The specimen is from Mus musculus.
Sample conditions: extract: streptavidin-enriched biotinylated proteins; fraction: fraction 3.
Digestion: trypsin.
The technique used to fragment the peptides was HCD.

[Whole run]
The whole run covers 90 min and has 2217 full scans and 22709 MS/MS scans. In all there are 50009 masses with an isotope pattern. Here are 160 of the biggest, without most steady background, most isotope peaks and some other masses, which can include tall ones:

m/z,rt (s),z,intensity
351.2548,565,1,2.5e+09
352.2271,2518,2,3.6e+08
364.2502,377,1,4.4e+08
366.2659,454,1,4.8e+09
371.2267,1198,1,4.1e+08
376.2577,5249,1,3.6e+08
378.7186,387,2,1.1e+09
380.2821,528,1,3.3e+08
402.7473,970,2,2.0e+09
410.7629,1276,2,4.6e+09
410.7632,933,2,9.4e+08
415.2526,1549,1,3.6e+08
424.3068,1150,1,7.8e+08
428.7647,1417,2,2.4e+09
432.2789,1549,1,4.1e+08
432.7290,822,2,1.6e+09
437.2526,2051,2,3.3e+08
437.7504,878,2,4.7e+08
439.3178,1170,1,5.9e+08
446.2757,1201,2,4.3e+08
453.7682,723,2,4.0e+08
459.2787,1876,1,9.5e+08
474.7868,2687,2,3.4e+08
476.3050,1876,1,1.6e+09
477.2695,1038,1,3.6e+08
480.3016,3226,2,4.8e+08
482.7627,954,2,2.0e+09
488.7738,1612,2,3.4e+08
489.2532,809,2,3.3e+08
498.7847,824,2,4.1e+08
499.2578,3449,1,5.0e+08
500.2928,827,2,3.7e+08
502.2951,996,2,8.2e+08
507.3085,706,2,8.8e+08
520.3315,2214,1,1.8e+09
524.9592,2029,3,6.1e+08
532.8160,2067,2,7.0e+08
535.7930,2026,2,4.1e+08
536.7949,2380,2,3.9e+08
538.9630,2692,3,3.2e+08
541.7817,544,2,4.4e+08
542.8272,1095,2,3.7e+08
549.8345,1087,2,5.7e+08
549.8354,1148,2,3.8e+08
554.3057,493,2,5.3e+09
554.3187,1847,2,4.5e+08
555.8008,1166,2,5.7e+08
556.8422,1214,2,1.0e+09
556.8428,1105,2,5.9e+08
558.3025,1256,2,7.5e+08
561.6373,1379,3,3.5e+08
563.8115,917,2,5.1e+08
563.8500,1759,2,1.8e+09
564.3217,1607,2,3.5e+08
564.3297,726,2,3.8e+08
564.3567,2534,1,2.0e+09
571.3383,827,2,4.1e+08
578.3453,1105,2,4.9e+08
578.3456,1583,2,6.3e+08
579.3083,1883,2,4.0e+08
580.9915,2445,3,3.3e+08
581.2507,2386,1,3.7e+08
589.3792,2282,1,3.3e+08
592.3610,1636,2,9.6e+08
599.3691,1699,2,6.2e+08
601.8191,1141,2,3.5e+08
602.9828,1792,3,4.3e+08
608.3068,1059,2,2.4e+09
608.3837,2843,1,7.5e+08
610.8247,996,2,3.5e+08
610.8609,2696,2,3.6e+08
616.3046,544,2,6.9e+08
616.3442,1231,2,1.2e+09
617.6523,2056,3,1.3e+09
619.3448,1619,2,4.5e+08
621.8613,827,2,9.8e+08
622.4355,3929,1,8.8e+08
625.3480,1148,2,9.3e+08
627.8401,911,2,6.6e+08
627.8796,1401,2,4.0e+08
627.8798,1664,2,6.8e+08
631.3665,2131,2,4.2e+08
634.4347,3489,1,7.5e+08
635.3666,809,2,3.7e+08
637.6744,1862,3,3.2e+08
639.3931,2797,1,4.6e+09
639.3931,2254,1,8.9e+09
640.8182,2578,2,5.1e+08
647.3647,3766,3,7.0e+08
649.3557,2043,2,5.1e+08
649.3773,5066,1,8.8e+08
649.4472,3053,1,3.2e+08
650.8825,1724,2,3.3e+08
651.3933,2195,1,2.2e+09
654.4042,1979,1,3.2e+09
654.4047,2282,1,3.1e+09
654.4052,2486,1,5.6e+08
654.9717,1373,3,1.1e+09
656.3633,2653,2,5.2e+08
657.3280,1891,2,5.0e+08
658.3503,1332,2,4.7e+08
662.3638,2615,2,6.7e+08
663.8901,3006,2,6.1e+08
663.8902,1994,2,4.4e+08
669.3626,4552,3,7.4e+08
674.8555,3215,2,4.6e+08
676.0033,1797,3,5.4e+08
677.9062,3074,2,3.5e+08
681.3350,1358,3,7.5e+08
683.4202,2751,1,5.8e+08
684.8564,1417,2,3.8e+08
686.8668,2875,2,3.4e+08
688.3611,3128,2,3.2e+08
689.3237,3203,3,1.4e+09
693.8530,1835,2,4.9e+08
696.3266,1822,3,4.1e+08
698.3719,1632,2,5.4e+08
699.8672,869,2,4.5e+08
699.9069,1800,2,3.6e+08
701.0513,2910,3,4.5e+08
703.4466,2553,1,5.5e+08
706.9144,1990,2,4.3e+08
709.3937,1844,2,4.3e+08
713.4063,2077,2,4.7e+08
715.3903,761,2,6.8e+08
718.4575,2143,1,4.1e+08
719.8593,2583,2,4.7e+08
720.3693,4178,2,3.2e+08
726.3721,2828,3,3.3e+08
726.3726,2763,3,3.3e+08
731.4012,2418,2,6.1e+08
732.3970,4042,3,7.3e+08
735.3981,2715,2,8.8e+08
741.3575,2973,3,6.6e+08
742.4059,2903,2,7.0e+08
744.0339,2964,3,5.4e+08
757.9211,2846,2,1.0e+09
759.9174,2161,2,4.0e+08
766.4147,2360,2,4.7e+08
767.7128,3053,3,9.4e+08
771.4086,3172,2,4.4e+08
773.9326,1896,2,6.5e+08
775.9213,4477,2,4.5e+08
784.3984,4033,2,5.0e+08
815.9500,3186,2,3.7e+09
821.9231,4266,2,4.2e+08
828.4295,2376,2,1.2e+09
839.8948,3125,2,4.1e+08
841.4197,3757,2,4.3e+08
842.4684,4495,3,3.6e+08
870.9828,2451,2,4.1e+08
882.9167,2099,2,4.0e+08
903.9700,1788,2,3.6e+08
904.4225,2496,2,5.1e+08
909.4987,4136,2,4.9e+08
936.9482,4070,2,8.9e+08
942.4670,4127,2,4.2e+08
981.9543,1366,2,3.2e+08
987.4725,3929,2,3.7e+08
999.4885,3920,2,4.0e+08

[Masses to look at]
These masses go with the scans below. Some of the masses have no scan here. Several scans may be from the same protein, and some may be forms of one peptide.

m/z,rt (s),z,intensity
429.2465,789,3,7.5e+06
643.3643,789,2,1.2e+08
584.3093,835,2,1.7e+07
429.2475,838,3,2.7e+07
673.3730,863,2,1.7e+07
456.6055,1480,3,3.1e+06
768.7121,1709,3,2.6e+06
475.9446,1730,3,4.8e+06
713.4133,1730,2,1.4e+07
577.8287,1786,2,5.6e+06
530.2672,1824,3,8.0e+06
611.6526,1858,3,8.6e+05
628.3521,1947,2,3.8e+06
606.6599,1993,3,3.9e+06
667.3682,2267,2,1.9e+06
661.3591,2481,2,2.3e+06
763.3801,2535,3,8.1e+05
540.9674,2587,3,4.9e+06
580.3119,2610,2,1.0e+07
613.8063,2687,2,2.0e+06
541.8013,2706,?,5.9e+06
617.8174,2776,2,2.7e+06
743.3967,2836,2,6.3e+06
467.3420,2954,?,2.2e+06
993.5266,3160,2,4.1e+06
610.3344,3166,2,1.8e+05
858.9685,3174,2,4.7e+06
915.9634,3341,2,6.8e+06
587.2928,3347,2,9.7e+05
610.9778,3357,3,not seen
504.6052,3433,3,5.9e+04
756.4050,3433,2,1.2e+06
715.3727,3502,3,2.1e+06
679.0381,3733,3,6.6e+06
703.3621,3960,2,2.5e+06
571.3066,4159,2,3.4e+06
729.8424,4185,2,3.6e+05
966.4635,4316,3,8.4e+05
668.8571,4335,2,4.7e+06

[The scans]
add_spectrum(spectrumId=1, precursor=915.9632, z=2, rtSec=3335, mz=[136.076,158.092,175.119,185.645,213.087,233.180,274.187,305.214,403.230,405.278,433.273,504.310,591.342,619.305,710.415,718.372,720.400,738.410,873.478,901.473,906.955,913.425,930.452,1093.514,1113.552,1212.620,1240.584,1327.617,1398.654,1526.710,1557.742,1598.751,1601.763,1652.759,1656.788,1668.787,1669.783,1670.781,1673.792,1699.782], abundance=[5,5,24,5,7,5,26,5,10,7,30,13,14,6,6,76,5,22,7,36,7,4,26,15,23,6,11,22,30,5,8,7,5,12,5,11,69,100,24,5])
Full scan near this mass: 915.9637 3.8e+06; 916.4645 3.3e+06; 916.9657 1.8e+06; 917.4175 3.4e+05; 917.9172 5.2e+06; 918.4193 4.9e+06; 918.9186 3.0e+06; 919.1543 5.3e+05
Peptide call: [+304.2071]-QASFYPDVSEEVR (confidence 99%)
Protein: Talin-2 (Tln2, Q71LX4)
Annotated peaks:
  136.076 imm(Y)
  158.092 y1-NH3+
  175.119 y1+
  213.087 int PD
  274.187 y2+
  305.214 cleaved tag
  403.230 y3+
  405.278 a1+
  433.273 b1+
  504.310 b2+
  591.342 b3+
  619.305 y5+
  710.415 a4+
  718.372 y6+
  720.400 b4-H2O+
  738.410 b4+
  873.478 a5+
  901.473 b5+
  906.955 parent-H2O++
  913.425 y8-NH3+
  930.452 y8+
  1093.514 y9+
  1113.552 b7+
  1212.620 b8+
  1240.584 y10+
  1327.617 y11+
  1398.654 y12+
  1557.742 b11+

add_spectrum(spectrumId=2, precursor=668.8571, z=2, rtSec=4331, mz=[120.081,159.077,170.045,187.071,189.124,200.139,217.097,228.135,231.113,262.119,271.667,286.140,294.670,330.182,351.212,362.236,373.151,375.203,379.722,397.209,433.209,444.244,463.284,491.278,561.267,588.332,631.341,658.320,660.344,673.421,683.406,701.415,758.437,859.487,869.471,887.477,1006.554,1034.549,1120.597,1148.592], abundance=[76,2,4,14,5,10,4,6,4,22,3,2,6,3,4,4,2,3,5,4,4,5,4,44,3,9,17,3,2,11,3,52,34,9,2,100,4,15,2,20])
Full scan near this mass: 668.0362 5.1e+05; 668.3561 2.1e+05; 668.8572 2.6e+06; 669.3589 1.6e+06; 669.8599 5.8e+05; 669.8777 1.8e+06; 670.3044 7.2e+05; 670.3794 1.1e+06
Peptide call: [+304.2071]-GEPLGEFNLG (confidence 99%)
Protein: Phosphatidylserine decarboxylase proenzyme, mitochondrial (Pisd, Q8BSF4)
Annotated peaks:
  120.081 imm(F)
  159.077 int GE-CO
  187.071 int GE
  189.124 y2+
  200.139 int NL-CO
  228.135 int NL
  262.119 int FN
  286.140 y3-NH3+
  362.236 b1+
  375.203 int FNL
  397.209 int EPLG
  433.209 y4-NH3+
  463.284 a2+
  491.278 b2+
  561.267 y5-H2O+
  588.332 b3+
  658.320 int PLGEFN
  660.344 parent-NH3++
  673.421 a4+
  683.406 b4-H2O+
  701.415 b4+
  758.437 b5+
  859.487 a6+
  869.471 b6-H2O+
  887.477 b6+
  1006.554 a7+
  1034.549 b7+
  1120.597 a8+
  1148.592 b8+

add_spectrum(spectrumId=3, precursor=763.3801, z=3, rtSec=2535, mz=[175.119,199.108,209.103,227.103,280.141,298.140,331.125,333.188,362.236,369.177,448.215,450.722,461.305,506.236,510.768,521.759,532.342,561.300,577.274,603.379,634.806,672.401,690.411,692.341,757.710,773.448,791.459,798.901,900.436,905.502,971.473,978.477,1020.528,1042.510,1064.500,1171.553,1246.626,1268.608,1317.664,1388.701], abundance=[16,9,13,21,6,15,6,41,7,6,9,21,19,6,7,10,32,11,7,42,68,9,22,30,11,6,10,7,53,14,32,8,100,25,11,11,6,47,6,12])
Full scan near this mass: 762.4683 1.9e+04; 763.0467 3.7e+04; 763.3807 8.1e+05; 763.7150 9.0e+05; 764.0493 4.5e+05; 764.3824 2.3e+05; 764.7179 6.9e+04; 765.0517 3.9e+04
Peptide call: [+304.2071]-GVAASTNDPEAAHAMLDSAR (confidence 99%)
Protein: Talin-2 (Tln2, Q71LX4)
Annotated peaks:
  175.119 y1+
  199.108 int PE-CO
  209.103 int AH
  227.103 int PE
  280.141 int AAH
  298.140 int PEA
  331.125 int TND
  333.188 y3+
  362.236 b1+
  369.177 int PEAA
  448.215 y4+
  450.722 y8++
  461.305 b2+
  506.236 int PEAAH
  521.759 y10++
  532.342 b3+
  561.300 y5+
  577.274 y11-H2O++
  603.379 b4+
  634.806 y12++
  672.401 b5-H2O+
  690.411 b5+
  692.341 y6+
  757.710 parent-NH3+++
  773.448 b6-H2O+
  791.459 b6+
  798.901 b14++
  900.436 y8+
  905.502 b7+
  971.473 y9+
  978.477 b17++
  1020.528 b8+
  1042.510 y10+
  1171.553 y11+
  1246.626 b10+
  1268.608 y12+
  1317.664 b11+
  1388.701 b12+

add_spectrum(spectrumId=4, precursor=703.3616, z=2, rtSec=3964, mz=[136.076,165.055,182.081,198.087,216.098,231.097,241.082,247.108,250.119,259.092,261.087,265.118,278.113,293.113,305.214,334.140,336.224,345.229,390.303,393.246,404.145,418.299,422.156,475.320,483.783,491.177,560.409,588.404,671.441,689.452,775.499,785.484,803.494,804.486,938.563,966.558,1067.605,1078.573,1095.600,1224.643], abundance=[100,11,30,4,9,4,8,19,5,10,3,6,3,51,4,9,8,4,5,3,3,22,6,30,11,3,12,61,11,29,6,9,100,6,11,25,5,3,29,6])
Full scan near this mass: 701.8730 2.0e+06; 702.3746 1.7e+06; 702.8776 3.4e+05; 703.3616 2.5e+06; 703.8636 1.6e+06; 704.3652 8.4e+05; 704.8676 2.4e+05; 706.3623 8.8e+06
Peptide call: [+304.2071]-IGITNYEEY (confidence 99%)
Protein: Talin-2 (Tln2, Q71LX4)
Annotated peaks:
  136.076 imm(Y)
  182.081 y1+
  198.087 int TN-H2O
  216.098 int TN
  231.097 int EE-CO
  241.082 int EE-H2O
  250.119 int NY-CO
  259.092 int EE
  278.113 int NY
  293.113 y2-H2O+
  305.214 cleaved tag
  390.303 a1+
  418.299 b1+
  422.156 y3-H2O+
  475.320 b2+
  560.409 a3+
  588.404 b3+
  671.441 b4-H2O+
  689.452 b4+
  775.499 a5+
  785.484 b5-H2O+
  803.494 b5+
  938.563 a6+
  966.558 b6+
  1067.605 a7+
  1078.573 b7-NH3+
  1095.600 b7+
  1224.643 b8+

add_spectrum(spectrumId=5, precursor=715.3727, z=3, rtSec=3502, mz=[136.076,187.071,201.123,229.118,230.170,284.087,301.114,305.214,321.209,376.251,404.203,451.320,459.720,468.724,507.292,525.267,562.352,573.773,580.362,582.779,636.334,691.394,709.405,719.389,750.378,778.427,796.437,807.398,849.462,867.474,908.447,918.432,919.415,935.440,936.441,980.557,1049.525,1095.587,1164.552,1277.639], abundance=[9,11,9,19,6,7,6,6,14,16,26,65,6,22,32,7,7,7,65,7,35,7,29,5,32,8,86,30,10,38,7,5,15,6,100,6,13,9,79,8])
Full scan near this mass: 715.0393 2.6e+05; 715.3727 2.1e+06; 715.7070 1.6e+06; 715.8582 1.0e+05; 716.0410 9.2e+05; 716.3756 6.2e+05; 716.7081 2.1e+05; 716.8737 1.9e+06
Peptide call: [+304.2071]-AMENGEIDLASEEK[+304.2071] (confidence 99%)
Protein: Oxysterol-binding protein-related protein 1 (Osbpl1a, Q91XL9)
Annotated peaks:
  187.071 int GE
  201.123 int ID-CO
  229.118 int ID
  301.114 int ENG
  305.214 cleaved tag
  376.251 b1+
  451.320 y1+
  507.292 b2+
  562.352 y2-H2O+
  580.362 y2+
  636.334 b3+
  691.394 y3-H2O+
  709.405 y3+
  750.378 b4+
  778.427 y4-H2O+
  796.437 y4+
  807.398 b5+
  849.462 y5-H2O+
  867.474 y5+
  908.447 a6+
  918.432 b6-H2O+
  919.415 b6-NH3+
  936.441 b6+
  980.557 y6+
  1049.525 b7+
  1095.587 y7+
  1164.552 b8+
  1277.639 b9+

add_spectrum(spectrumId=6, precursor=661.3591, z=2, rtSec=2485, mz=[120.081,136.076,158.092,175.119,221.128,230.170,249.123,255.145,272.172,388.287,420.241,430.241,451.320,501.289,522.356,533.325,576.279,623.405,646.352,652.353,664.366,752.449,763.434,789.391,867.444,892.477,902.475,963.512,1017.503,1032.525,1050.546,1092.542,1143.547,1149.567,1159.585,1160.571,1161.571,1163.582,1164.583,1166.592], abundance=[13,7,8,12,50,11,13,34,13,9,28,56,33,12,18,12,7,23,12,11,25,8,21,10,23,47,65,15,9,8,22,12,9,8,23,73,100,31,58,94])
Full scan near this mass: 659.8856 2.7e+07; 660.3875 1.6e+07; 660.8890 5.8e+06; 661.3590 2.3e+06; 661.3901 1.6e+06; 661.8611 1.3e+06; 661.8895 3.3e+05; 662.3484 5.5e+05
Peptide call: [+304.2071]-DLMVEASPR (confidence 99%)
Protein: Serine/threonine-protein phosphatase 2A 55 kDa regulatory subunit B alpha isoform (Ppp2r2a, Q6P1F6) (or a close relative)
Annotated peaks:
  158.092 y1-NH3+
  175.119 y1+
  255.145 y2-NH3+
  272.172 y2+
  420.241 b1+
  430.241 y4+
  533.325 b2+
  646.352 b3-H2O+
  652.353 parent-H2O++
  664.366 b3+
  763.434 b4+
  789.391 y7+
  892.477 b5+
  902.475 y8+
  963.512 b6+
  1032.525 b7-H2O+
  1050.546 b7+

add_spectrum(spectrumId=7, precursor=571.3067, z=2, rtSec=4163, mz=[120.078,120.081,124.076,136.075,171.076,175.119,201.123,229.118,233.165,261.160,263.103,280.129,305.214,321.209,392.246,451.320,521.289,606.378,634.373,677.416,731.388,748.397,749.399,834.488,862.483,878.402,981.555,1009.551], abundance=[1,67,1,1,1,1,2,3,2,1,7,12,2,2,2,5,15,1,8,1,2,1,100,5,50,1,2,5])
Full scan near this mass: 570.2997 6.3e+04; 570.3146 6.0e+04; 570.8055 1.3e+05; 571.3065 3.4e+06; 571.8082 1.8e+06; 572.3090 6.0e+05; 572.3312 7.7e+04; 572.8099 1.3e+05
Peptide call: [+304.2071]-SEIDLFN (confidence 99%)
Protein: Annexin A5 (Anxa5, P48036)
Annotated peaks:
  120.081 imm(F)
  201.123 int ID-CO
  229.118 int ID
  233.165 int LF-CO
  261.160 int LF
  263.103 y2-NH3+
  280.129 y2+
  305.214 cleaved tag
  392.246 b1+
  521.289 b2+
  606.378 a3+
  634.373 b3+
  731.388 b4-H2O+
  749.399 b4+
  834.488 a5+
  862.483 b5+
  981.555 a6+
  1009.551 b6+

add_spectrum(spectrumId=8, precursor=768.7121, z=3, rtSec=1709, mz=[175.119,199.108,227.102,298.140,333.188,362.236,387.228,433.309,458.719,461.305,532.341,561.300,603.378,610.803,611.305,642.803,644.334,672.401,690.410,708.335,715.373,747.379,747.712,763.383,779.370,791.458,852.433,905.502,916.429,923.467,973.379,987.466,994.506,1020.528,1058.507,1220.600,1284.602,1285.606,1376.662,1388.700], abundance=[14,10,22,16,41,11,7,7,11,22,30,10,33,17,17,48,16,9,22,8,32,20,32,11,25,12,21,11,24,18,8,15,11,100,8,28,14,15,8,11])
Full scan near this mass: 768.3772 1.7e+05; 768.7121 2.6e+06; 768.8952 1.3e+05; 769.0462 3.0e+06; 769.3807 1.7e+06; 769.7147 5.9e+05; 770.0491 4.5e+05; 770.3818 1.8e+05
Compared with scan 3, this peptide measures about 16.00 Da heavier. Recurring here: that scan's b5+, b6+, b7+, b8+, b12+, y1+, y3+ and y5+. Shifted by that mass, divided by the ion's charge: that scan's y6+ to 708.335, y8+ to 916.429, y8++ to 458.719, y9+ to 987.466, y10+ to 1058.507.
Peptide call: [+304.2071]-GVAASTNDPEAAHAM[+15.9949]LDSAR (confidence 99%)
Protein: Talin-2 (Tln2, Q71LX4)
Annotated peaks:
  175.119 y1+
  199.108 int PE-CO
  227.102 int PE
  298.140 int PEA
  333.188 y3+
  362.236 b1+
  433.309 a2+
  458.719 y8++
  461.305 b2+
  532.341 b3+
  561.300 y5+
  603.378 b4+
  610.803 y12-CH4SO++
  611.305 y12-CH4SO++ M+1
  642.803 y12++
  644.334 y6-CH4SO+
  672.401 b5-H2O+
  690.410 b5+
  708.335 y6+
  715.373 y7-CH4SO+
  747.379 parent-CH4SO+++
  747.712 parent-CH4SO+++ M+1
  763.383 b13++
  779.370 y7+
  791.458 b6+
  852.433 y8-CH4SO+
  905.502 b7+
  916.429 y8+
  923.467 y9-CH4SO+
  987.466 y9+
  994.506 y10-CH4SO+
  1020.528 b8+
  1058.507 y10+
  1220.600 y12-CH4SO+
  1284.602 y12+
  1285.606 y12+ M+1
  1388.700 b12+

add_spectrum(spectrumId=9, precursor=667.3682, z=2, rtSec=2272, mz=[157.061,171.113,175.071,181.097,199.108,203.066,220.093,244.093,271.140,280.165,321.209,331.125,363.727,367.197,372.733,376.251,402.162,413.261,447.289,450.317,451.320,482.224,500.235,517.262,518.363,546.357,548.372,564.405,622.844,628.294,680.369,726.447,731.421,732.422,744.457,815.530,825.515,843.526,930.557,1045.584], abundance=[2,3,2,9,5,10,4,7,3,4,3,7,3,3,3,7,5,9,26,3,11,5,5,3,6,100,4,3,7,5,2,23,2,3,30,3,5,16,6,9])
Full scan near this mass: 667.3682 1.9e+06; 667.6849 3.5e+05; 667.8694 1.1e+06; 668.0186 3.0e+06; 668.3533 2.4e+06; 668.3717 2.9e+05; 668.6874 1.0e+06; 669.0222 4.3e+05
Peptide call: [+304.2071]-AAVPTVSDQAA (confidence 99%)
Protein: Talin-2 (Tln2, Q71LX4)
Annotated peaks:
  171.113 int AV
  175.071 int SD-CO
  181.097 int PT-H2O
  199.108 int PT
  203.066 int SD
  244.093 int DQ
  271.140 y3-H2O+
  331.125 int SDQ
  376.251 b1+
  402.162 int SDQA
  447.289 b2+
  500.235 int PTVSD
  518.363 a3+
  546.357 b3+
  628.294 int PTVSDQ
  726.447 b5-H2O+
  744.457 b5+
  815.530 a6+
  825.515 b6-H2O+
  843.526 b6+
  930.557 b7+
  1045.584 b8+

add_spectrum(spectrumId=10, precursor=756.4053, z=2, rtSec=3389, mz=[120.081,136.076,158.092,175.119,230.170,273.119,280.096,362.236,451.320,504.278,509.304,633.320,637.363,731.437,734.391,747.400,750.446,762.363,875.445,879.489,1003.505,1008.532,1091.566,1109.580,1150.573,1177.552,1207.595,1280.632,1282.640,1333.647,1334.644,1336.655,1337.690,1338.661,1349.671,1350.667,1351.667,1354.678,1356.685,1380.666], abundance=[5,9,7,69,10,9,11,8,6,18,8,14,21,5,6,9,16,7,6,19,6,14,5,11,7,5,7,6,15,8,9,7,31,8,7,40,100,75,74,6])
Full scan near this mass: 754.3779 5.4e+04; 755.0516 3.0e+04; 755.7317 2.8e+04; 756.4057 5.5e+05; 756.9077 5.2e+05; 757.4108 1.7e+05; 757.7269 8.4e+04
Peptide call: [+304.2071]-GFQIEETIDR (confidence 99%)
Protein: Annexin A5 (Anxa5, P48036)
Annotated peaks:
  120.081 imm(F)
  158.092 y1-NH3+
  175.119 y1+
  273.119 y2-NH3+
  362.236 b1+
  504.278 y4+
  509.304 b2+
  633.320 y5+
  637.363 b3+
  747.400 parent-H2O++
  750.446 b4+
  762.363 y6+
  875.445 y7+
  879.489 b5+
  1003.505 y8+
  1008.532 b6+
  1091.566 b7-H2O+
  1109.580 b7+
  1150.573 y9+
  1337.690 b9+

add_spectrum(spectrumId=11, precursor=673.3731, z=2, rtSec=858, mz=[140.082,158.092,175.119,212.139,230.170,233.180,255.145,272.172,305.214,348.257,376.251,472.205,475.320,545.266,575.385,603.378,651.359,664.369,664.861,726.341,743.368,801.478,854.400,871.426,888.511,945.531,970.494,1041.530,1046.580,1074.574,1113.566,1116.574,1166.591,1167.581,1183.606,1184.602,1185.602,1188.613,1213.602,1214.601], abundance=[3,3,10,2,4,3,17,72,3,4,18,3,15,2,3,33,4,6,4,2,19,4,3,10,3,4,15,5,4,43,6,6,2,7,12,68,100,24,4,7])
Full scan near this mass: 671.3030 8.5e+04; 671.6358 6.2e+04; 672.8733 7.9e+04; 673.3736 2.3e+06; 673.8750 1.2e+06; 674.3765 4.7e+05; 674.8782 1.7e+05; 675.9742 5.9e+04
Peptide call: [+304.2071]-AVQPTSGEPR (confidence 99%)
Protein: Talin-2 (Tln2, Q71LX4)
Annotated peaks:
  158.092 y1-NH3+
  175.119 y1+
  255.145 y2-NH3+
  272.172 y2+
  305.214 cleaved tag
  348.257 a1+
  376.251 b1+
  472.205 int PTSGE
  475.320 b2+
  545.266 y5+
  575.385 a3+
  603.378 b3+
  664.369 parent-H2O++
  664.861 parent-NH3++
  726.341 y7-NH3+
  743.368 y7+
  801.478 b5+
  854.400 y8-NH3+
  871.426 y8+
  888.511 b6+
  945.531 b7+
  970.494 y9+
  1046.580 a8+
  1074.574 b8+

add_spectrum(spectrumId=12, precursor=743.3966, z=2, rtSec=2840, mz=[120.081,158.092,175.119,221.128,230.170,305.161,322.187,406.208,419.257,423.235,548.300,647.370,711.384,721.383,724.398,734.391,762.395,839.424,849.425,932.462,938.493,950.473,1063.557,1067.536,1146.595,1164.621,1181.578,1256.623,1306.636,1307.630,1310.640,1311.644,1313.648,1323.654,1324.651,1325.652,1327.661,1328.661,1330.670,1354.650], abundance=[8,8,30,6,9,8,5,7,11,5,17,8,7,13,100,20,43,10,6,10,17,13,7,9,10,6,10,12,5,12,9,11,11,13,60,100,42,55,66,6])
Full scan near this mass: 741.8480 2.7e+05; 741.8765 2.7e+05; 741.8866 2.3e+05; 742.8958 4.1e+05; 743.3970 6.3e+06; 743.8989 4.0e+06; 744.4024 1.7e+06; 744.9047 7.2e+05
Peptide call: [+304.2071]-NEVDSTLTFR (confidence 99%)
Protein: Succinate dehydrogenase [ubiquinone] iron-sulfur subunit, mitochondrial (Sdhb, Q9CQA3)
Annotated peaks:
  120.081 imm(F)
  158.092 y1-NH3+
  175.119 y1+
  305.161 y2-NH3+
  322.187 y2+
  406.208 y3-NH3+
  419.257 b1+
  423.235 y3+
  548.300 b2+
  647.370 b3+
  724.398 y6+
  734.391 parent-H2O++
  762.395 b4+
  839.424 y7+
  849.425 b5+
  932.462 b6-H2O+
  938.493 y8+
  950.473 b6+
  1063.557 b7+
  1067.536 y9+
  1146.595 b8-H2O+

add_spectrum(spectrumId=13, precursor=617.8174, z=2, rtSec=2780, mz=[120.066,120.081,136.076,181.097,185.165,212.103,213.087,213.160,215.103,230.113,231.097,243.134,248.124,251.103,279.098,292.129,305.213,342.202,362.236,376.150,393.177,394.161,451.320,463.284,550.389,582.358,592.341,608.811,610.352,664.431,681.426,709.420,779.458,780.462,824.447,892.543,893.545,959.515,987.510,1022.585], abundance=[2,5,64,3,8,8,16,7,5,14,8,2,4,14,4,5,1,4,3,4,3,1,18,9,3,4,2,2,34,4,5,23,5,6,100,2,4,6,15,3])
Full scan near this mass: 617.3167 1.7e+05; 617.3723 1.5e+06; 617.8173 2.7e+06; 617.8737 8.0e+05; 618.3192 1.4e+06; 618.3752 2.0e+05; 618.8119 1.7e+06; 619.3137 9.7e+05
Peptide call: [+304.2071]-GTFVDYQT (confidence 99%)
Protein: Talin-2 (Tln2, Q71LX4)
Annotated peaks:
  120.066 y1+
  120.081 imm(F)
  136.076 imm(Y)
  215.103 int VD
  230.113 y2-H2O+
  231.097 y2-NH3+
  248.124 y2+
  251.103 int DY-CO
  279.098 int DY
  292.129 int YQ
  305.213 cleaved tag
  362.236 b1+
  393.177 y3-H2O+
  394.161 y3-NH3+
  463.284 b2+
  582.358 a3+
  592.341 b3-H2O+
  608.811 parent-H2O++
  610.352 b3+
  681.426 a4+
  709.420 b4+
  824.447 b5+
  959.515 a6+
  987.510 b6+

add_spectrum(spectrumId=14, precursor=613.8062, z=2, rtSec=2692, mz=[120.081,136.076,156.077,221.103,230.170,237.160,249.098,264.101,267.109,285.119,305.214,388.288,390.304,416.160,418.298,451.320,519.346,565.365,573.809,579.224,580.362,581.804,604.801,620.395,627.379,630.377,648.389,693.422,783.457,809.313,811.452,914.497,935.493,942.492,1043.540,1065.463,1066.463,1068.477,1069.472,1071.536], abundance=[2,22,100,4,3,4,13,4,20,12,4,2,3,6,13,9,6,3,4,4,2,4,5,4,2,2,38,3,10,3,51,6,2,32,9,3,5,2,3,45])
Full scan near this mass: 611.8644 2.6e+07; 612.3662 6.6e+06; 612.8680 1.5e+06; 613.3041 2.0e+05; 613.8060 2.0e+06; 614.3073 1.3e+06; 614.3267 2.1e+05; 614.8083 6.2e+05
Peptide call: [+304.2071]-LTEYMEH (confidence 90%); alternatively [+304.2071]-ITEYMEH (confidence 5%)
Protein: Oxysterol-binding protein-related protein 1 (Osbpl1a, Q91XL9) (or a close relative)
Annotated peaks for the first candidate:
  136.076 imm(Y)
  156.077 y1+
  267.109 y2-H2O+
  285.119 y2+
  305.214 cleaved tag
  390.304 a1+
  416.160 y3+
  418.298 b1+
  519.346 b2+
  579.224 y4+
  604.801 parent-H2O++
  620.395 a3+
  630.377 b3-H2O+
  648.389 b3+
  783.457 a4+
  809.313 y6+
  811.452 b4+
  914.497 a5+
  942.492 b5+
  1043.540 a6+
  1071.536 b6+

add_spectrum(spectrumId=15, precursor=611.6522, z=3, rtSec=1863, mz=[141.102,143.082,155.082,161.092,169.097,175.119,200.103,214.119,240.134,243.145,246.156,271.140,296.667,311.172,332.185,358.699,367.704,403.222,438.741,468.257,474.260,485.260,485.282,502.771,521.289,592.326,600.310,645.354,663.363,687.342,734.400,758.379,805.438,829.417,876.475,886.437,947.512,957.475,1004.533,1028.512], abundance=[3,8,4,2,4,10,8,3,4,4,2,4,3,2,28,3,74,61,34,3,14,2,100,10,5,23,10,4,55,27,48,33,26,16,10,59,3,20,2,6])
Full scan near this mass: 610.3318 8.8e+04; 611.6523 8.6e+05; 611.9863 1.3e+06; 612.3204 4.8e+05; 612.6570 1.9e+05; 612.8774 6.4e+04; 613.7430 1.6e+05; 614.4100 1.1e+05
Peptide call: [+304.2071]-SEAAAAAAGAASDPAAAR (confidence 99%)
Protein: N-alpha-acetyltransferase 30 (Naa30, Q8CES0)
Annotated peaks:
  141.102 int PA-CO
  143.082 int AA
  169.097 int PA
  175.119 y1+
  200.103 int AAG
  214.119 int AAA
  240.134 int PAA
  243.145 y5++
  246.156 y2+
  271.140 int AAAG
  311.172 int PAAA
  468.257 y5-NH3+
  485.282 y5+
  521.289 b2+
  592.326 b3+
  600.310 y6+
  645.354 b4-H2O+
  663.363 b4+
  687.342 y7+
  734.400 b5+
  758.379 y8+
  805.438 b6+
  829.417 y9+
  876.475 b7+
  886.437 y10+
  947.512 b8+
  957.475 y11+
  1004.533 b9+
  1028.512 y12+

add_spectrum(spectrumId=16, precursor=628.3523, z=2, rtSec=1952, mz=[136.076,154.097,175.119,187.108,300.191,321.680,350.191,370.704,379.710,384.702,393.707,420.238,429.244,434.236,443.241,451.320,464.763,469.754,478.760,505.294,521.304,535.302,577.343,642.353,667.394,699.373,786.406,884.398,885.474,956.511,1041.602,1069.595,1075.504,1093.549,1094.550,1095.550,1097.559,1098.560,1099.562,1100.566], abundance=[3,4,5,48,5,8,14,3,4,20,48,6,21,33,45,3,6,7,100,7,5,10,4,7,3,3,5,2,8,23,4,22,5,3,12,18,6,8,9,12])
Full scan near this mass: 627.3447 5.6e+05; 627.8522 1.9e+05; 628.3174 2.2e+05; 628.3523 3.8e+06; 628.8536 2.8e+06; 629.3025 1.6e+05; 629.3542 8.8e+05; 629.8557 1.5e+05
Peptide call: [+304.2071]-AEHGSVALPA (confidence 99%)
Protein: Talin-2 (Tln2, Q71LX4)
Annotated peaks:
  187.108 y2+
  300.191 y3+
  384.702 b5-H2O++
  393.707 b5++
  434.236 b6-H2O++
  443.241 b6++
  469.754 b7-H2O++
  478.760 b7++
  505.294 b2+
  535.302 b8++
  642.353 b3+
  699.373 b4+
  786.406 b5+
  885.474 b6+
  956.511 b7+
  1041.602 a8+
  1069.595 b8+

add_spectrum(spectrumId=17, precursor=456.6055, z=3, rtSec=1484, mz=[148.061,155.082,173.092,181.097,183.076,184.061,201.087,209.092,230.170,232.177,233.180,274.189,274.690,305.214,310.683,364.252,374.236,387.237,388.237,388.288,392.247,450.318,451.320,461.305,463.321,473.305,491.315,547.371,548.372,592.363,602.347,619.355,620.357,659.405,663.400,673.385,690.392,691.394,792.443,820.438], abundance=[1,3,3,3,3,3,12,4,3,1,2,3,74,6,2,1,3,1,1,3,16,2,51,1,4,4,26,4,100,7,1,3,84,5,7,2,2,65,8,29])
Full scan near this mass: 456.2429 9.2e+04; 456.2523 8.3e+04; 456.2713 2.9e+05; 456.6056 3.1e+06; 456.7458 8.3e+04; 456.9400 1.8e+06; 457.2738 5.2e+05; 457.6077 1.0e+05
Peptide call: [+304.2071]-SVEAEPK[+304.2071] (confidence 99%)
Protein: Oxysterol-binding protein-related protein 1 (Osbpl1a, Q91XL9)
Annotated peaks:
  173.092 int EA-CO
  183.076 int EA-H2O
  201.087 int EA
  274.690 y2++
  305.214 cleaved tag
  364.252 a1+
  392.247 b1+
  451.320 y1+
  463.321 a2+
  473.305 b2-H2O+
  491.315 b2+
  548.372 y2+
  592.363 a3+
  602.347 b3-H2O+
  620.357 b3+
  659.405 y3-H2O+
  663.400 a4+
  673.385 b4-H2O+
  691.394 b4+
  792.443 a5+
  820.438 b5+

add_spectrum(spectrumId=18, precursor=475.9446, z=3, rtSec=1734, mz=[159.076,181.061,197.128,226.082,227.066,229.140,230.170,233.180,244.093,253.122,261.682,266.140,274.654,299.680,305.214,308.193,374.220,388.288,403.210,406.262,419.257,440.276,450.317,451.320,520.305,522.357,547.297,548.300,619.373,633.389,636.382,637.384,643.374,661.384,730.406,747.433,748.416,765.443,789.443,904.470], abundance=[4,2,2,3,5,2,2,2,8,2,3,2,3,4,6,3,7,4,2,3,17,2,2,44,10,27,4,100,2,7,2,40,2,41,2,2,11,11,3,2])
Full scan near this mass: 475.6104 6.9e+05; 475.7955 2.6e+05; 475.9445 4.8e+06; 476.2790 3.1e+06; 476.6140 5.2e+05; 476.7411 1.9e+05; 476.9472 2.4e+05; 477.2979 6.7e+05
Peptide call: [+304.2071]-NELQDAK[+304.2071] (confidence 99%)
Protein: Talin-2 (Tln2, Q71LX4)
Annotated peaks:
  244.093 int QD
  261.682 y2++
  305.214 cleaved tag
  374.220 y4-H2O++
  419.257 b1+
  451.320 y1+
  520.305 a2+
  522.357 y2+
  548.300 b2+
  619.373 y3-H2O+
  633.389 a3+
  637.384 y3+
  643.374 b3-H2O+
  661.384 b3+
  747.433 y4-H2O+
  748.416 y4-NH3+
  765.443 y4+
  789.443 b4+
  904.470 b5+

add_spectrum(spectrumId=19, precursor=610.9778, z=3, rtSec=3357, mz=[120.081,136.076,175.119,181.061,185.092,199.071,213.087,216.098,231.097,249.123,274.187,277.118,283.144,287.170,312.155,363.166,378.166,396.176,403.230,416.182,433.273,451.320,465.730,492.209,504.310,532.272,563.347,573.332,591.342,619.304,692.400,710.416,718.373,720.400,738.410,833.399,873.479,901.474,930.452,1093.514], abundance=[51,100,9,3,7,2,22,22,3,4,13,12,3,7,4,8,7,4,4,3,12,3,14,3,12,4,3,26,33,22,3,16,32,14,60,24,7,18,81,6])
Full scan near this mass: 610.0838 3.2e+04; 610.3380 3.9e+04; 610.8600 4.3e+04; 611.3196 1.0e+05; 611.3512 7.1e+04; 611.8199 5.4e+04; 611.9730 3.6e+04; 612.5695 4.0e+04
The same neutral mass as scan 1, at another charge and at about the same time. Shared peaks include that scan's b5+, y1+, y2+, y3+, y5+, y6+, y8+ and y9+.
Peptide call: [+304.2071]-QASFYPDVSEEVR (confidence 99%)
Protein: Talin-2 (Tln2, Q71LX4)
Annotated peaks:
  120.081 imm(F)
  136.076 imm(Y)
  175.119 y1+
  185.092 int PD-CO
  213.087 int PD
  274.187 y2+
  312.155 int PDV
  403.230 y3+
  433.273 b1+
  465.730 y8++
  504.310 b2+
  532.272 y4+
  563.347 a3+
  573.332 b3-H2O+
  591.342 b3+
  619.304 y5+
  710.416 a4+
  718.373 y6+
  720.400 b4-H2O+
  738.410 b4+
  833.399 y7+
  873.479 a5+
  901.474 b5+
  930.452 y8+
  1093.514 y9+

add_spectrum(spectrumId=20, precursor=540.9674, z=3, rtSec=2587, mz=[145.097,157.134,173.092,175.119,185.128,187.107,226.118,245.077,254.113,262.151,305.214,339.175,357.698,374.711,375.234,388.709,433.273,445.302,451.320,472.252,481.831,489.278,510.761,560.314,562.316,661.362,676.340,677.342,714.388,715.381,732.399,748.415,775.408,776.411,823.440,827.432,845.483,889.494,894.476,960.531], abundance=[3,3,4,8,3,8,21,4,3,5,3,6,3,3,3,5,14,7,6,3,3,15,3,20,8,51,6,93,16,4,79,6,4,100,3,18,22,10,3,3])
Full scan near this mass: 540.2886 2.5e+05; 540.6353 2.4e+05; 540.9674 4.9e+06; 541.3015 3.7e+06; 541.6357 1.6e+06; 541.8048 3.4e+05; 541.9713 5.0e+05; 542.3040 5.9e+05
Peptide call: [+304.2071]-QEDVIATANLSR (confidence 99%)
Protein: Talin-2 (Tln2, Q71LX4) (or a close relative)
Annotated peaks:
  145.097 int AT-CO
  157.134 int IA-CO
  173.092 int AT
  175.119 y1+
  185.128 int IA
  245.077 int ED
  262.151 y2+
  305.214 cleaved tag
  357.698 y7-H2O++
  375.234 y3+
  433.273 b1+
  472.252 y4-NH3+
  489.278 y4+
  560.314 y5+
  562.316 b2+
  661.362 y6+
  677.342 b3+
  714.388 y7-H2O+
  732.399 y7+
  748.415 a4+
  776.411 b4+
  845.483 y8+
  889.494 b5+
  960.531 b6+

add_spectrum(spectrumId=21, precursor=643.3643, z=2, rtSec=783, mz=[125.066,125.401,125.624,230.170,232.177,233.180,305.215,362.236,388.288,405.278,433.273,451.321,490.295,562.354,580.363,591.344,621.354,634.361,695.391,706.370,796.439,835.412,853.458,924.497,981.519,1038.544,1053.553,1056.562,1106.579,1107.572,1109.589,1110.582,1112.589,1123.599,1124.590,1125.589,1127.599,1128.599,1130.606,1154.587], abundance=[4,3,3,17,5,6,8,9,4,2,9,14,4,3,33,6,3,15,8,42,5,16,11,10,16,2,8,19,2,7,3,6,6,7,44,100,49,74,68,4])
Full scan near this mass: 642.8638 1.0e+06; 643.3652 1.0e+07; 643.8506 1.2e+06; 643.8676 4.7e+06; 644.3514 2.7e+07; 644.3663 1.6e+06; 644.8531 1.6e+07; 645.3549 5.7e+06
Peptide call: [+304.2071]-GAGTDEK[+304.2071] (confidence 99%)
Protein: Annexin A5 (Anxa5, P48036) (or a close relative)
Annotated peaks:
  305.215 cleaved tag
  362.236 b1+
  405.278 a2+
  433.273 b2+
  451.321 y1+
  490.295 b3+
  562.354 y2-H2O+
  580.363 y2+
  591.344 b4+
  634.361 parent-H2O++
  695.391 y3+
  706.370 b5+
  796.439 y4+
  835.412 b6+
  853.458 y5+
  924.497 y6+

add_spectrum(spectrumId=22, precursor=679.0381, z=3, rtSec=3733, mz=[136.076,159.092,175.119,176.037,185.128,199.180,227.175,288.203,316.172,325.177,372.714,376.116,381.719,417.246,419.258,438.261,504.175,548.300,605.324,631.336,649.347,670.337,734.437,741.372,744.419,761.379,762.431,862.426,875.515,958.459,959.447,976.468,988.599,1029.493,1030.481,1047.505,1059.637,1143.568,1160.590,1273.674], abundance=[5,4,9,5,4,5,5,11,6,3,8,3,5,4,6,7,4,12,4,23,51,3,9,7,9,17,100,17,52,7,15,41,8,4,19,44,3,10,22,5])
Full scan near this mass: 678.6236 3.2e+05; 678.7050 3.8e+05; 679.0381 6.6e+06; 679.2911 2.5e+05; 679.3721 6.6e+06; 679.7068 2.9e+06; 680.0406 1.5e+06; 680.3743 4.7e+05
Peptide call: [+304.2071]-NETIILANTENTELR (confidence 99%)
Protein: Twinfilin-1 (Twf1, Q91YR1)
Annotated peaks:
  175.119 y1+
  185.128 int LA
  199.180 int II-CO
  227.175 int II
  288.203 y2+
  417.246 y3+
  419.258 b1+
  548.300 b2+
  631.336 b3-H2O+
  649.347 b3+
  734.437 a4+
  761.379 y6+
  762.431 b4+
  862.426 y7+
  875.515 b5+
  958.459 y8-H2O+
  959.447 y8-NH3+
  976.468 y8+
  988.599 b6+
  1029.493 y9-H2O+
  1030.481 y9-NH3+
  1047.505 y9+
  1059.637 b7+
  1143.568 y10-NH3+
  1160.590 y10+
  1273.674 y11+

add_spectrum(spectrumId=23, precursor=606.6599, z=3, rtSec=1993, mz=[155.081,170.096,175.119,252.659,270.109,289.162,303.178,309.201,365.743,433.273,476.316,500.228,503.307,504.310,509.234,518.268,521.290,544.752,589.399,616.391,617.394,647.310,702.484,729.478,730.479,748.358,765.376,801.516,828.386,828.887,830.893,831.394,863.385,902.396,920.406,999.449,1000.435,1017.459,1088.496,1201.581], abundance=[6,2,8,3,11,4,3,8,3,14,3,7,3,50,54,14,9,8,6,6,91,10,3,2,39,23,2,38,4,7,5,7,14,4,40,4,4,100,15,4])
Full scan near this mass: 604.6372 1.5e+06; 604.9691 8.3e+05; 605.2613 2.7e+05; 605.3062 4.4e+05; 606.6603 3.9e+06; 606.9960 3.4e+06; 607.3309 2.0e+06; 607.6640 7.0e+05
Peptide call: [+304.2071]-QALIAPGDTESQQR (confidence 99%)
Protein: Talin-2 (Tln2, Q71LX4)
Annotated peaks:
  155.081 int PG
  175.119 y1+
  270.109 int PGD
  303.178 y2+
  433.273 b1+
  476.316 a2+
  500.228 y9-H2O++
  504.310 b2+
  509.234 y9++
  518.268 y4+
  544.752 y10++
  589.399 a3+
  617.394 b3+
  647.310 y5+
  702.484 a4+
  730.479 b4+
  748.358 y6+
  801.516 b5+
  863.385 y7+
  902.396 y8-H2O+
  920.406 y8+
  999.449 y9-H2O+
  1000.435 y9-NH3+
  1017.459 y9+
  1088.496 y10+
  1201.581 y11+

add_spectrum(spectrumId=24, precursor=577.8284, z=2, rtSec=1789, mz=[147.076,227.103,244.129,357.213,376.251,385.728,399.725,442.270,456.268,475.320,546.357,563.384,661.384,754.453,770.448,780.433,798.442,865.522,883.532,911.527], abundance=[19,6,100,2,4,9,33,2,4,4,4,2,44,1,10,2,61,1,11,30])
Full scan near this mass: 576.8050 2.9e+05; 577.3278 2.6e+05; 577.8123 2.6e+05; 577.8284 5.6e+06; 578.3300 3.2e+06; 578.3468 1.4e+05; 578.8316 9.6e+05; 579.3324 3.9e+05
Peptide call: [+304.2071]-AVADHIPQ (confidence 99%)
Protein: Talin-2 (Tln2, Q71LX4)
Annotated peaks:
  147.076 y1+
  227.103 y2-NH3+
  244.129 y2+
  357.213 y3+
  376.251 b1+
  399.725 b5++
  456.268 b6++
  475.320 b2+
  546.357 b3+
  661.384 b4+
  770.448 a5+
  780.433 b5-H2O+
  798.442 b5+
  883.532 a6+
  911.527 b6+

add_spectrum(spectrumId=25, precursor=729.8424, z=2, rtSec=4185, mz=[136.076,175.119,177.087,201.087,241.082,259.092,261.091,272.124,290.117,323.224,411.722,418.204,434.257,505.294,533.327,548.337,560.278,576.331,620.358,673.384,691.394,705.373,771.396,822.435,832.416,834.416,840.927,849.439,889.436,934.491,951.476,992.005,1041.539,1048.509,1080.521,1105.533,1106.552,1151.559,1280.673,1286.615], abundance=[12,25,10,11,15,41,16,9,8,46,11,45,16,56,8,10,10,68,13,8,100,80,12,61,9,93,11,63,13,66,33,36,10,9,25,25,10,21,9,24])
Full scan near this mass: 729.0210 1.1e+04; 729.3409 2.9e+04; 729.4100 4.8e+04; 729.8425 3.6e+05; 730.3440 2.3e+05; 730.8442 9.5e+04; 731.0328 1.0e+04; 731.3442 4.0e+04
Peptide call: [+304.2071]-DISAMEEAMSA (confidence 99%)
Protein: Exocyst complex component 4 (Exoc4, O35382)
Annotated peaks:
  177.087 y2+
  290.117 y3-H2O+
  533.327 b2+
  620.358 b3+
  673.384 b4-H2O+
  691.394 b4+
  822.435 b5+
  951.476 b6+
  1080.521 b7+
  1151.559 b8+

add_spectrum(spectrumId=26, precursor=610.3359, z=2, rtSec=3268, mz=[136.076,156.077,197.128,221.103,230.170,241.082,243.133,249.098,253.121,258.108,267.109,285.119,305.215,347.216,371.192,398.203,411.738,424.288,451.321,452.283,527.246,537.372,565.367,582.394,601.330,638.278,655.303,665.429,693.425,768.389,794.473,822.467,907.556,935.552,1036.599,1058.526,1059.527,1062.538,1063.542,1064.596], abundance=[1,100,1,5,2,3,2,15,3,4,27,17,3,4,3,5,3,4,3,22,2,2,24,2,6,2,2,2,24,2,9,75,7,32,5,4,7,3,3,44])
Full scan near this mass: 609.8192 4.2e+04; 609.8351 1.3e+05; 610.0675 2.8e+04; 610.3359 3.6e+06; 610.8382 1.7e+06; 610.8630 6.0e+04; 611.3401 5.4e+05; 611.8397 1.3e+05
Peptide call: [+304.2071]-FIQEIEH (confidence 99%)
Protein: Exocyst complex component 4 (Exoc4, O35382)
Annotated peaks:
  156.077 y1+
  243.133 int EI
  258.108 int QE
  267.109 y2-H2O+
  285.119 y2+
  305.215 cleaved tag
  371.192 int IQE
  398.203 y3+
  424.288 a1+
  452.283 b1+
  527.246 y4+
  537.372 a2+
  565.367 b2+
  601.330 parent-H2O++
  638.278 y5-NH3+
  655.303 y5+
  665.429 a3+
  693.425 b3+
  768.389 y6+
  794.473 a4+
  822.467 b4+
  907.556 a5+
  935.552 b5+
  1036.599 a6+
  1064.596 b6+

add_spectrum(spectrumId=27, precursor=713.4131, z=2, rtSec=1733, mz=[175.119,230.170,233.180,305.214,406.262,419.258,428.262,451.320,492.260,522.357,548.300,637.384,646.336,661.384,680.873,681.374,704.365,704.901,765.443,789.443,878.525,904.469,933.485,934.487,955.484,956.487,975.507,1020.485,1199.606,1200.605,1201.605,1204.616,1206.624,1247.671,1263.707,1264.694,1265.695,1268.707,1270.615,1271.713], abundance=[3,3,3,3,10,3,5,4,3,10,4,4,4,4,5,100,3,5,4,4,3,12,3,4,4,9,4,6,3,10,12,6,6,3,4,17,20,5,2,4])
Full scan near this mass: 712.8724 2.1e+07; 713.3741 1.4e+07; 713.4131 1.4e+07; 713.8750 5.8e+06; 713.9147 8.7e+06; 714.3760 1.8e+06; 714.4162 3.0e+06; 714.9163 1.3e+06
Same neutral mass as scan 18, in a different charge state and at about the same time. The peaks in common include scan 18's b2+, b3+, b4+, b5+, y1+, y2+, y3+ and y4+.
Peptide call: [+304.2071]-NELQDAK[+304.2071] (confidence 99%)
Protein: Talin-2 (Tln2, Q71LX4)
Annotated peaks:
  305.214 cleaved tag
  419.258 b1+
  451.320 y1+
  522.357 y2+
  548.300 b2+
  637.384 y3+
  661.384 b3+
  704.901 parent-NH3++
  765.443 y4+
  789.443 b4+
  878.525 y5+
  904.469 b5+
  975.507 b6+

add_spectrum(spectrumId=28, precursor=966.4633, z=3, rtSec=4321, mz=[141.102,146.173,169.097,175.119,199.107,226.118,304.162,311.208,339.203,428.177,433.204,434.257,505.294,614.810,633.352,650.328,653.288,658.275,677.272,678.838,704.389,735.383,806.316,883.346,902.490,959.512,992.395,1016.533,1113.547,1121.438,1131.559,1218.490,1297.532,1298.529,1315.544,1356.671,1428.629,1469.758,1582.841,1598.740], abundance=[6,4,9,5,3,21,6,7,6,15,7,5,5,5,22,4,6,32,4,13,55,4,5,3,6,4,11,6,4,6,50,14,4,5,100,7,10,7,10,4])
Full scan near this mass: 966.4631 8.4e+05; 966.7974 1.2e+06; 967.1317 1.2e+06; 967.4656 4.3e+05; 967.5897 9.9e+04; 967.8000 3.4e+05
Peptide call: [+304.2071]-EAQAPTGGDPAGLLPPEWEEDEER (confidence 99%)
Protein: Charged multivesicular body protein 7 (Chmp7, Q8R1T1)
Annotated peaks:
  141.102 int AP-CO
  169.097 int AP
  175.119 y1+
  199.107 int PT
  226.118 int PAG
  304.162 y2+
  339.203 int PAGL
  428.177 int PTGGD
  433.204 y3+
  434.257 b1+
  505.294 b2+
  633.352 b3+
  658.275 y10++
  677.272 y5+
  704.389 b4+
  806.316 y6+
  902.490 b6+
  959.512 b7+
  992.395 y7+
  1016.533 b8+
  1113.547 b9-H2O+
  1121.438 y8+
  1131.559 b9+
  1218.490 y9+
  1297.532 y10-H2O+
  1298.529 y10-H2O+ M+1
  1315.544 y10+
  1356.671 b12+
  1428.629 y11+
  1469.758 b13+
  1582.841 b14+
  1598.740 y13+

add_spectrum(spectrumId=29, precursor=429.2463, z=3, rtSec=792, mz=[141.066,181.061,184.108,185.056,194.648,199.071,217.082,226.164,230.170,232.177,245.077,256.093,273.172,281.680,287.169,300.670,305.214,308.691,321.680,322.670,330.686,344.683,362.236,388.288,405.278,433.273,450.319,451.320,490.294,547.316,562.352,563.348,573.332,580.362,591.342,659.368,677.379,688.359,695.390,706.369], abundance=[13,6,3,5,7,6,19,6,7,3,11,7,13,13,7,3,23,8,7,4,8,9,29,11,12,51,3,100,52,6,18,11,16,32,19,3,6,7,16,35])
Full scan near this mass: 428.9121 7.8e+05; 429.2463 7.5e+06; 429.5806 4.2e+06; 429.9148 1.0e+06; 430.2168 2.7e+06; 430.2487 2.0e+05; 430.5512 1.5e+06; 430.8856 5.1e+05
Same neutral mass as scan 21, in a different charge state and at about the same time. Recurring here: scan 21's b1+, b2+, b3+, b4+, b5+, y1+, y2+ and y3+.
Peptide call: [+304.2071]-GAGTDEK[+304.2071] (confidence 99%)
Protein: Annexin A5 (Anxa5, P48036) (or a close relative)
Annotated peaks:
  199.071 int TD-H2O
  217.082 int TD
  226.164 y1++
  245.077 int DE
  281.680 y2-H2O++
  305.214 cleaved tag
  362.236 b1+
  405.278 a2+
  433.273 b2+
  451.320 y1+
  490.294 b3+
  562.352 y2-H2O+
  563.348 a4+
  573.332 b4-H2O+
  580.362 y2+
  591.342 b4+
  677.379 y3-H2O+
  688.359 b5-H2O+
  695.390 y3+
  706.369 b5+

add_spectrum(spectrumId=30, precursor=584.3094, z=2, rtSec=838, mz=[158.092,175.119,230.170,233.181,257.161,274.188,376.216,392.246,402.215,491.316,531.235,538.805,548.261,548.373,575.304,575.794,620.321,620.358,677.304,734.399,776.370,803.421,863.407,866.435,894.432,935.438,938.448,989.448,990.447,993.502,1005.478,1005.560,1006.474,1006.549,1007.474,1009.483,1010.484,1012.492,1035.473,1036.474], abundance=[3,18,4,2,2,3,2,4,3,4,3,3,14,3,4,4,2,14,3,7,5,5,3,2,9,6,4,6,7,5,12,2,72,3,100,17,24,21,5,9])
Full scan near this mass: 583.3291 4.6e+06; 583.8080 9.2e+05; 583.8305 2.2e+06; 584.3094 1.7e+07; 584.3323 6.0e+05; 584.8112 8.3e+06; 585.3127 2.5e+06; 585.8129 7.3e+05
Peptide call: [+304.2071]-SVENC[+57.0215]VR (confidence 99%)
Protein: Talin-2 (Tln2, Q71LX4)
Annotated peaks:
  158.092 y1-NH3+
  175.119 y1+
  257.161 y2-NH3+
  274.188 y2+
  392.246 b1+
  491.316 b2+
  531.235 y4-NH3+
  548.261 y4+
  575.304 parent-H2O++
  575.794 parent-NH3++
  620.358 b3+
  677.304 y5+
  734.399 b4+
  776.370 y6+
  866.435 a5+
  894.432 b5+
  993.502 b6+

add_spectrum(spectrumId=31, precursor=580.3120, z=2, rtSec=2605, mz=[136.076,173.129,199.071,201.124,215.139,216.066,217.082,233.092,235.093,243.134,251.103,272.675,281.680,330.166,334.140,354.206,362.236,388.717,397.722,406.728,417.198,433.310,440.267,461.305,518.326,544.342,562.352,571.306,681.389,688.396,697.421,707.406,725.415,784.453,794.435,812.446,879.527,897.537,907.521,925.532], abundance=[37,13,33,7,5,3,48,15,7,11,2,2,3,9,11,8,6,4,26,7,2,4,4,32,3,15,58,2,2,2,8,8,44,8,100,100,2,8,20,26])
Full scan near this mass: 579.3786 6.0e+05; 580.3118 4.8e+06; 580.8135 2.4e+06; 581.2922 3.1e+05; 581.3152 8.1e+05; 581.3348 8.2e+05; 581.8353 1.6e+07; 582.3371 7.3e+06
Peptide call: [+304.2071]-GVTYSLES (confidence 99%)
Protein: Phosphatidylserine decarboxylase proenzyme, mitochondrial (Pisd, Q8BSF4)
Annotated peaks:
  136.076 imm(Y)
  173.129 int VT-CO
  201.124 int VT
  215.139 int LE-CO
  217.082 y2-H2O+
  233.092 int YS-H2O
  235.093 y2+
  243.134 int LE
  251.103 int YS
  330.166 y3-H2O+
  362.236 b1+
  417.198 y4-H2O+
  433.310 a2+
  461.305 b2+
  544.342 b3-H2O+
  562.352 b3+
  571.306 parent-H2O++
  697.421 a4+
  707.406 b4-H2O+
  725.415 b4+
  784.453 a5+
  794.435 b5-H2O+
  812.446 b5+
  897.537 a6+
  907.521 b6-H2O+
  925.532 b6+

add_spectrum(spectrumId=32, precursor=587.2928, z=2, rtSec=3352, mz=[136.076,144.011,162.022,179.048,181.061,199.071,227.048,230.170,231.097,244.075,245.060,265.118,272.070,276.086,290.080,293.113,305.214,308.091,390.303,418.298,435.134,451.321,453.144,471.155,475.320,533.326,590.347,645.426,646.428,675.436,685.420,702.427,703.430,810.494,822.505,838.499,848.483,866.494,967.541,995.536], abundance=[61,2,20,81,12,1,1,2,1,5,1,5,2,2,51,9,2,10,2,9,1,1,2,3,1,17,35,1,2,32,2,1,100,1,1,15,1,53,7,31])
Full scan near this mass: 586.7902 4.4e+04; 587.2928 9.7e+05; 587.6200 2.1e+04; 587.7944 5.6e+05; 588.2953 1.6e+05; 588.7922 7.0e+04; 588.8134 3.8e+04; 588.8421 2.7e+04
Peptide call: [+304.2071]-LDGLYEC[+57.0215] (confidence 99%)
Protein: Succinate dehydrogenase [ubiquinone] iron-sulfur subunit, mitochondrial (Sdhb, Q9CQA3)
Annotated peaks:
  136.076 imm(Y)
  179.048 y1+
  265.118 int YE-CO
  290.080 y2-H2O+
  293.113 int YE
  305.214 cleaved tag
  308.091 y2+
  390.303 a1+
  418.298 b1+
  453.144 y3-H2O+
  471.155 y3+
  533.326 b2+
  590.347 b3+
  675.436 a4+
  685.420 b4-H2O+
  703.430 b4+
  838.499 a5+
  848.483 b5-H2O+
  866.494 b5+
  967.541 a6+
  995.536 b6+

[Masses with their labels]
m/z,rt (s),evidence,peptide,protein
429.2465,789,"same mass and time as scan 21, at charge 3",[+304.2071]-GAGTDEK[+304.2071],Anxa5 (or a close relative)
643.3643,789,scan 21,[+304.2071]-GAGTDEK[+304.2071],Anxa5 (or a close relative)
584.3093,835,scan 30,[+304.2071]-SVENC[+57.0215]VR,Tln2
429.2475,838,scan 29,[+304.2071]-GAGTDEK[+304.2071],Anxa5 (or a close relative)
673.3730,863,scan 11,[+304.2071]-AVQPTSGEPR,Tln2
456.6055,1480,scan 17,[+304.2071]-SVEAEPK[+304.2071],Osbpl1a
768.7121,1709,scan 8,[+304.2071]-GVAASTNDPEAAHAM[+15.9949]LDSAR,Tln2
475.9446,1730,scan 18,[+304.2071]-NELQDAK[+304.2071],Tln2
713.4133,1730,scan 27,[+304.2071]-NELQDAK[+304.2071],Tln2
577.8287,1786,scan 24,[+304.2071]-AVADHIPQ,Tln2
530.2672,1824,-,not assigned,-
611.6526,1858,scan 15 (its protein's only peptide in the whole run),[+304.2071]-SEAAAAAAGAASDPAAAR,Naa30 (rests on one peptide)
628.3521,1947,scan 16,[+304.2071]-AEHGSVALPA,Tln2
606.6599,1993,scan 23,[+304.2071]-QALIAPGDTESQQR,Tln2
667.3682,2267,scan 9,[+304.2071]-AAVPTVSDQAA,Tln2
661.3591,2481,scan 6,[+304.2071]-DLMVEASPR,Ppp2r2a (or a close relative)
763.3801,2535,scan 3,[+304.2071]-GVAASTNDPEAAHAMLDSAR,Tln2
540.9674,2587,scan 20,[+304.2071]-QEDVIATANLSR,Tln2 (or a close relative)
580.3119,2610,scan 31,[+304.2071]-GVTYSLES,Pisd
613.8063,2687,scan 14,[+304.2071]-LTEYMEH,Osbpl1a (or a close relative)
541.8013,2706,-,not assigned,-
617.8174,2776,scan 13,[+304.2071]-GTFVDYQT,Tln2
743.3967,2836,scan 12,[+304.2071]-NEVDSTLTFR,Sdhb
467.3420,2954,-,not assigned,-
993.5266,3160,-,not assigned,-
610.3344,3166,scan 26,[+304.2071]-FIQEIEH,Exoc4
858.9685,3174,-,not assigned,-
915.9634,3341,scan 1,[+304.2071]-QASFYPDVSEEVR,Tln2
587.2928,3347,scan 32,[+304.2071]-LDGLYEC[+57.0215],Sdhb
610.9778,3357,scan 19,[+304.2071]-QASFYPDVSEEVR,Tln2
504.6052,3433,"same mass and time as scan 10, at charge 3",[+304.2071]-GFQIEETIDR,Anxa5
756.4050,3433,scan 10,[+304.2071]-GFQIEETIDR,Anxa5
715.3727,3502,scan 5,[+304.2071]-AMENGEIDLASEEK[+304.2071],Osbpl1a
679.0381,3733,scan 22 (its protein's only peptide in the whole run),[+304.2071]-NETIILANTENTELR,Twf1 (rests on one peptide)
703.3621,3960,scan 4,[+304.2071]-IGITNYEEY,Tln2
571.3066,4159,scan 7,[+304.2071]-SEIDLFN,Anxa5
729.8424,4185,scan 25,[+304.2071]-DISAMEEAMSA,Exoc4
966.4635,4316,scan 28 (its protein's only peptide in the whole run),[+304.2071]-EAQAPTGGDPAGLLPPEWEEDEER,Chmp7 (rests on one peptide)
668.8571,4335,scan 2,[+304.2071]-GEPLGEFNLG,Pisd

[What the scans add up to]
- Scans 1, 3, 4, 8, 9, 11, 13, 16, 18, 19, 20, 23, 24, 27 and 30: 12 peptides of Talin-2 (Tln2, Q71LX4). These scans cover residues 121-129, 446-455, 629-638, 750-756, 961-968, 1009-1019, 1065-1071, 1140-1159, 1174-1187, 1800-1807, 2110-2121 and 2133-2145 of its 2375 residues. 1 of the peptides could also come from a close relative.
- Scans 2 and 31: 2 peptides of Phosphatidylserine decarboxylase proenzyme, mitochondrial (Pisd, Q8BSF4). These scans cover residues 207-214 and 365-374 of its 406 residues.
- Scans 5, 14 and 17: 3 peptides of Oxysterol-binding protein-related protein 1 (Osbpl1a, Q91XL9). These scans cover residues 580-586, 683-689 and 880-893 of its 950 residues. 1 of the peptides could also come from a close relative.
- Scans 7, 10, 21 and 29: 3 peptides of Annexin A5 (Anxa5, P48036). These scans cover residues 100-106, 216-225 and 275-281 of its 319 residues. 1 of the peptides could also come from a close relative.
- Scans 12 and 32: 2 peptides of Succinate dehydrogenase [ubiquinone] iron-sulfur subunit, mitochondrial (Sdhb, Q9CQA3). These scans cover residues 83-92 and 182-188 of its 282 residues.
- Scans 25 and 26: 2 peptides of Exocyst complex component 4 (Exoc4, O35382). These scans cover residues 507-513 and 821-831 of its 975 residues.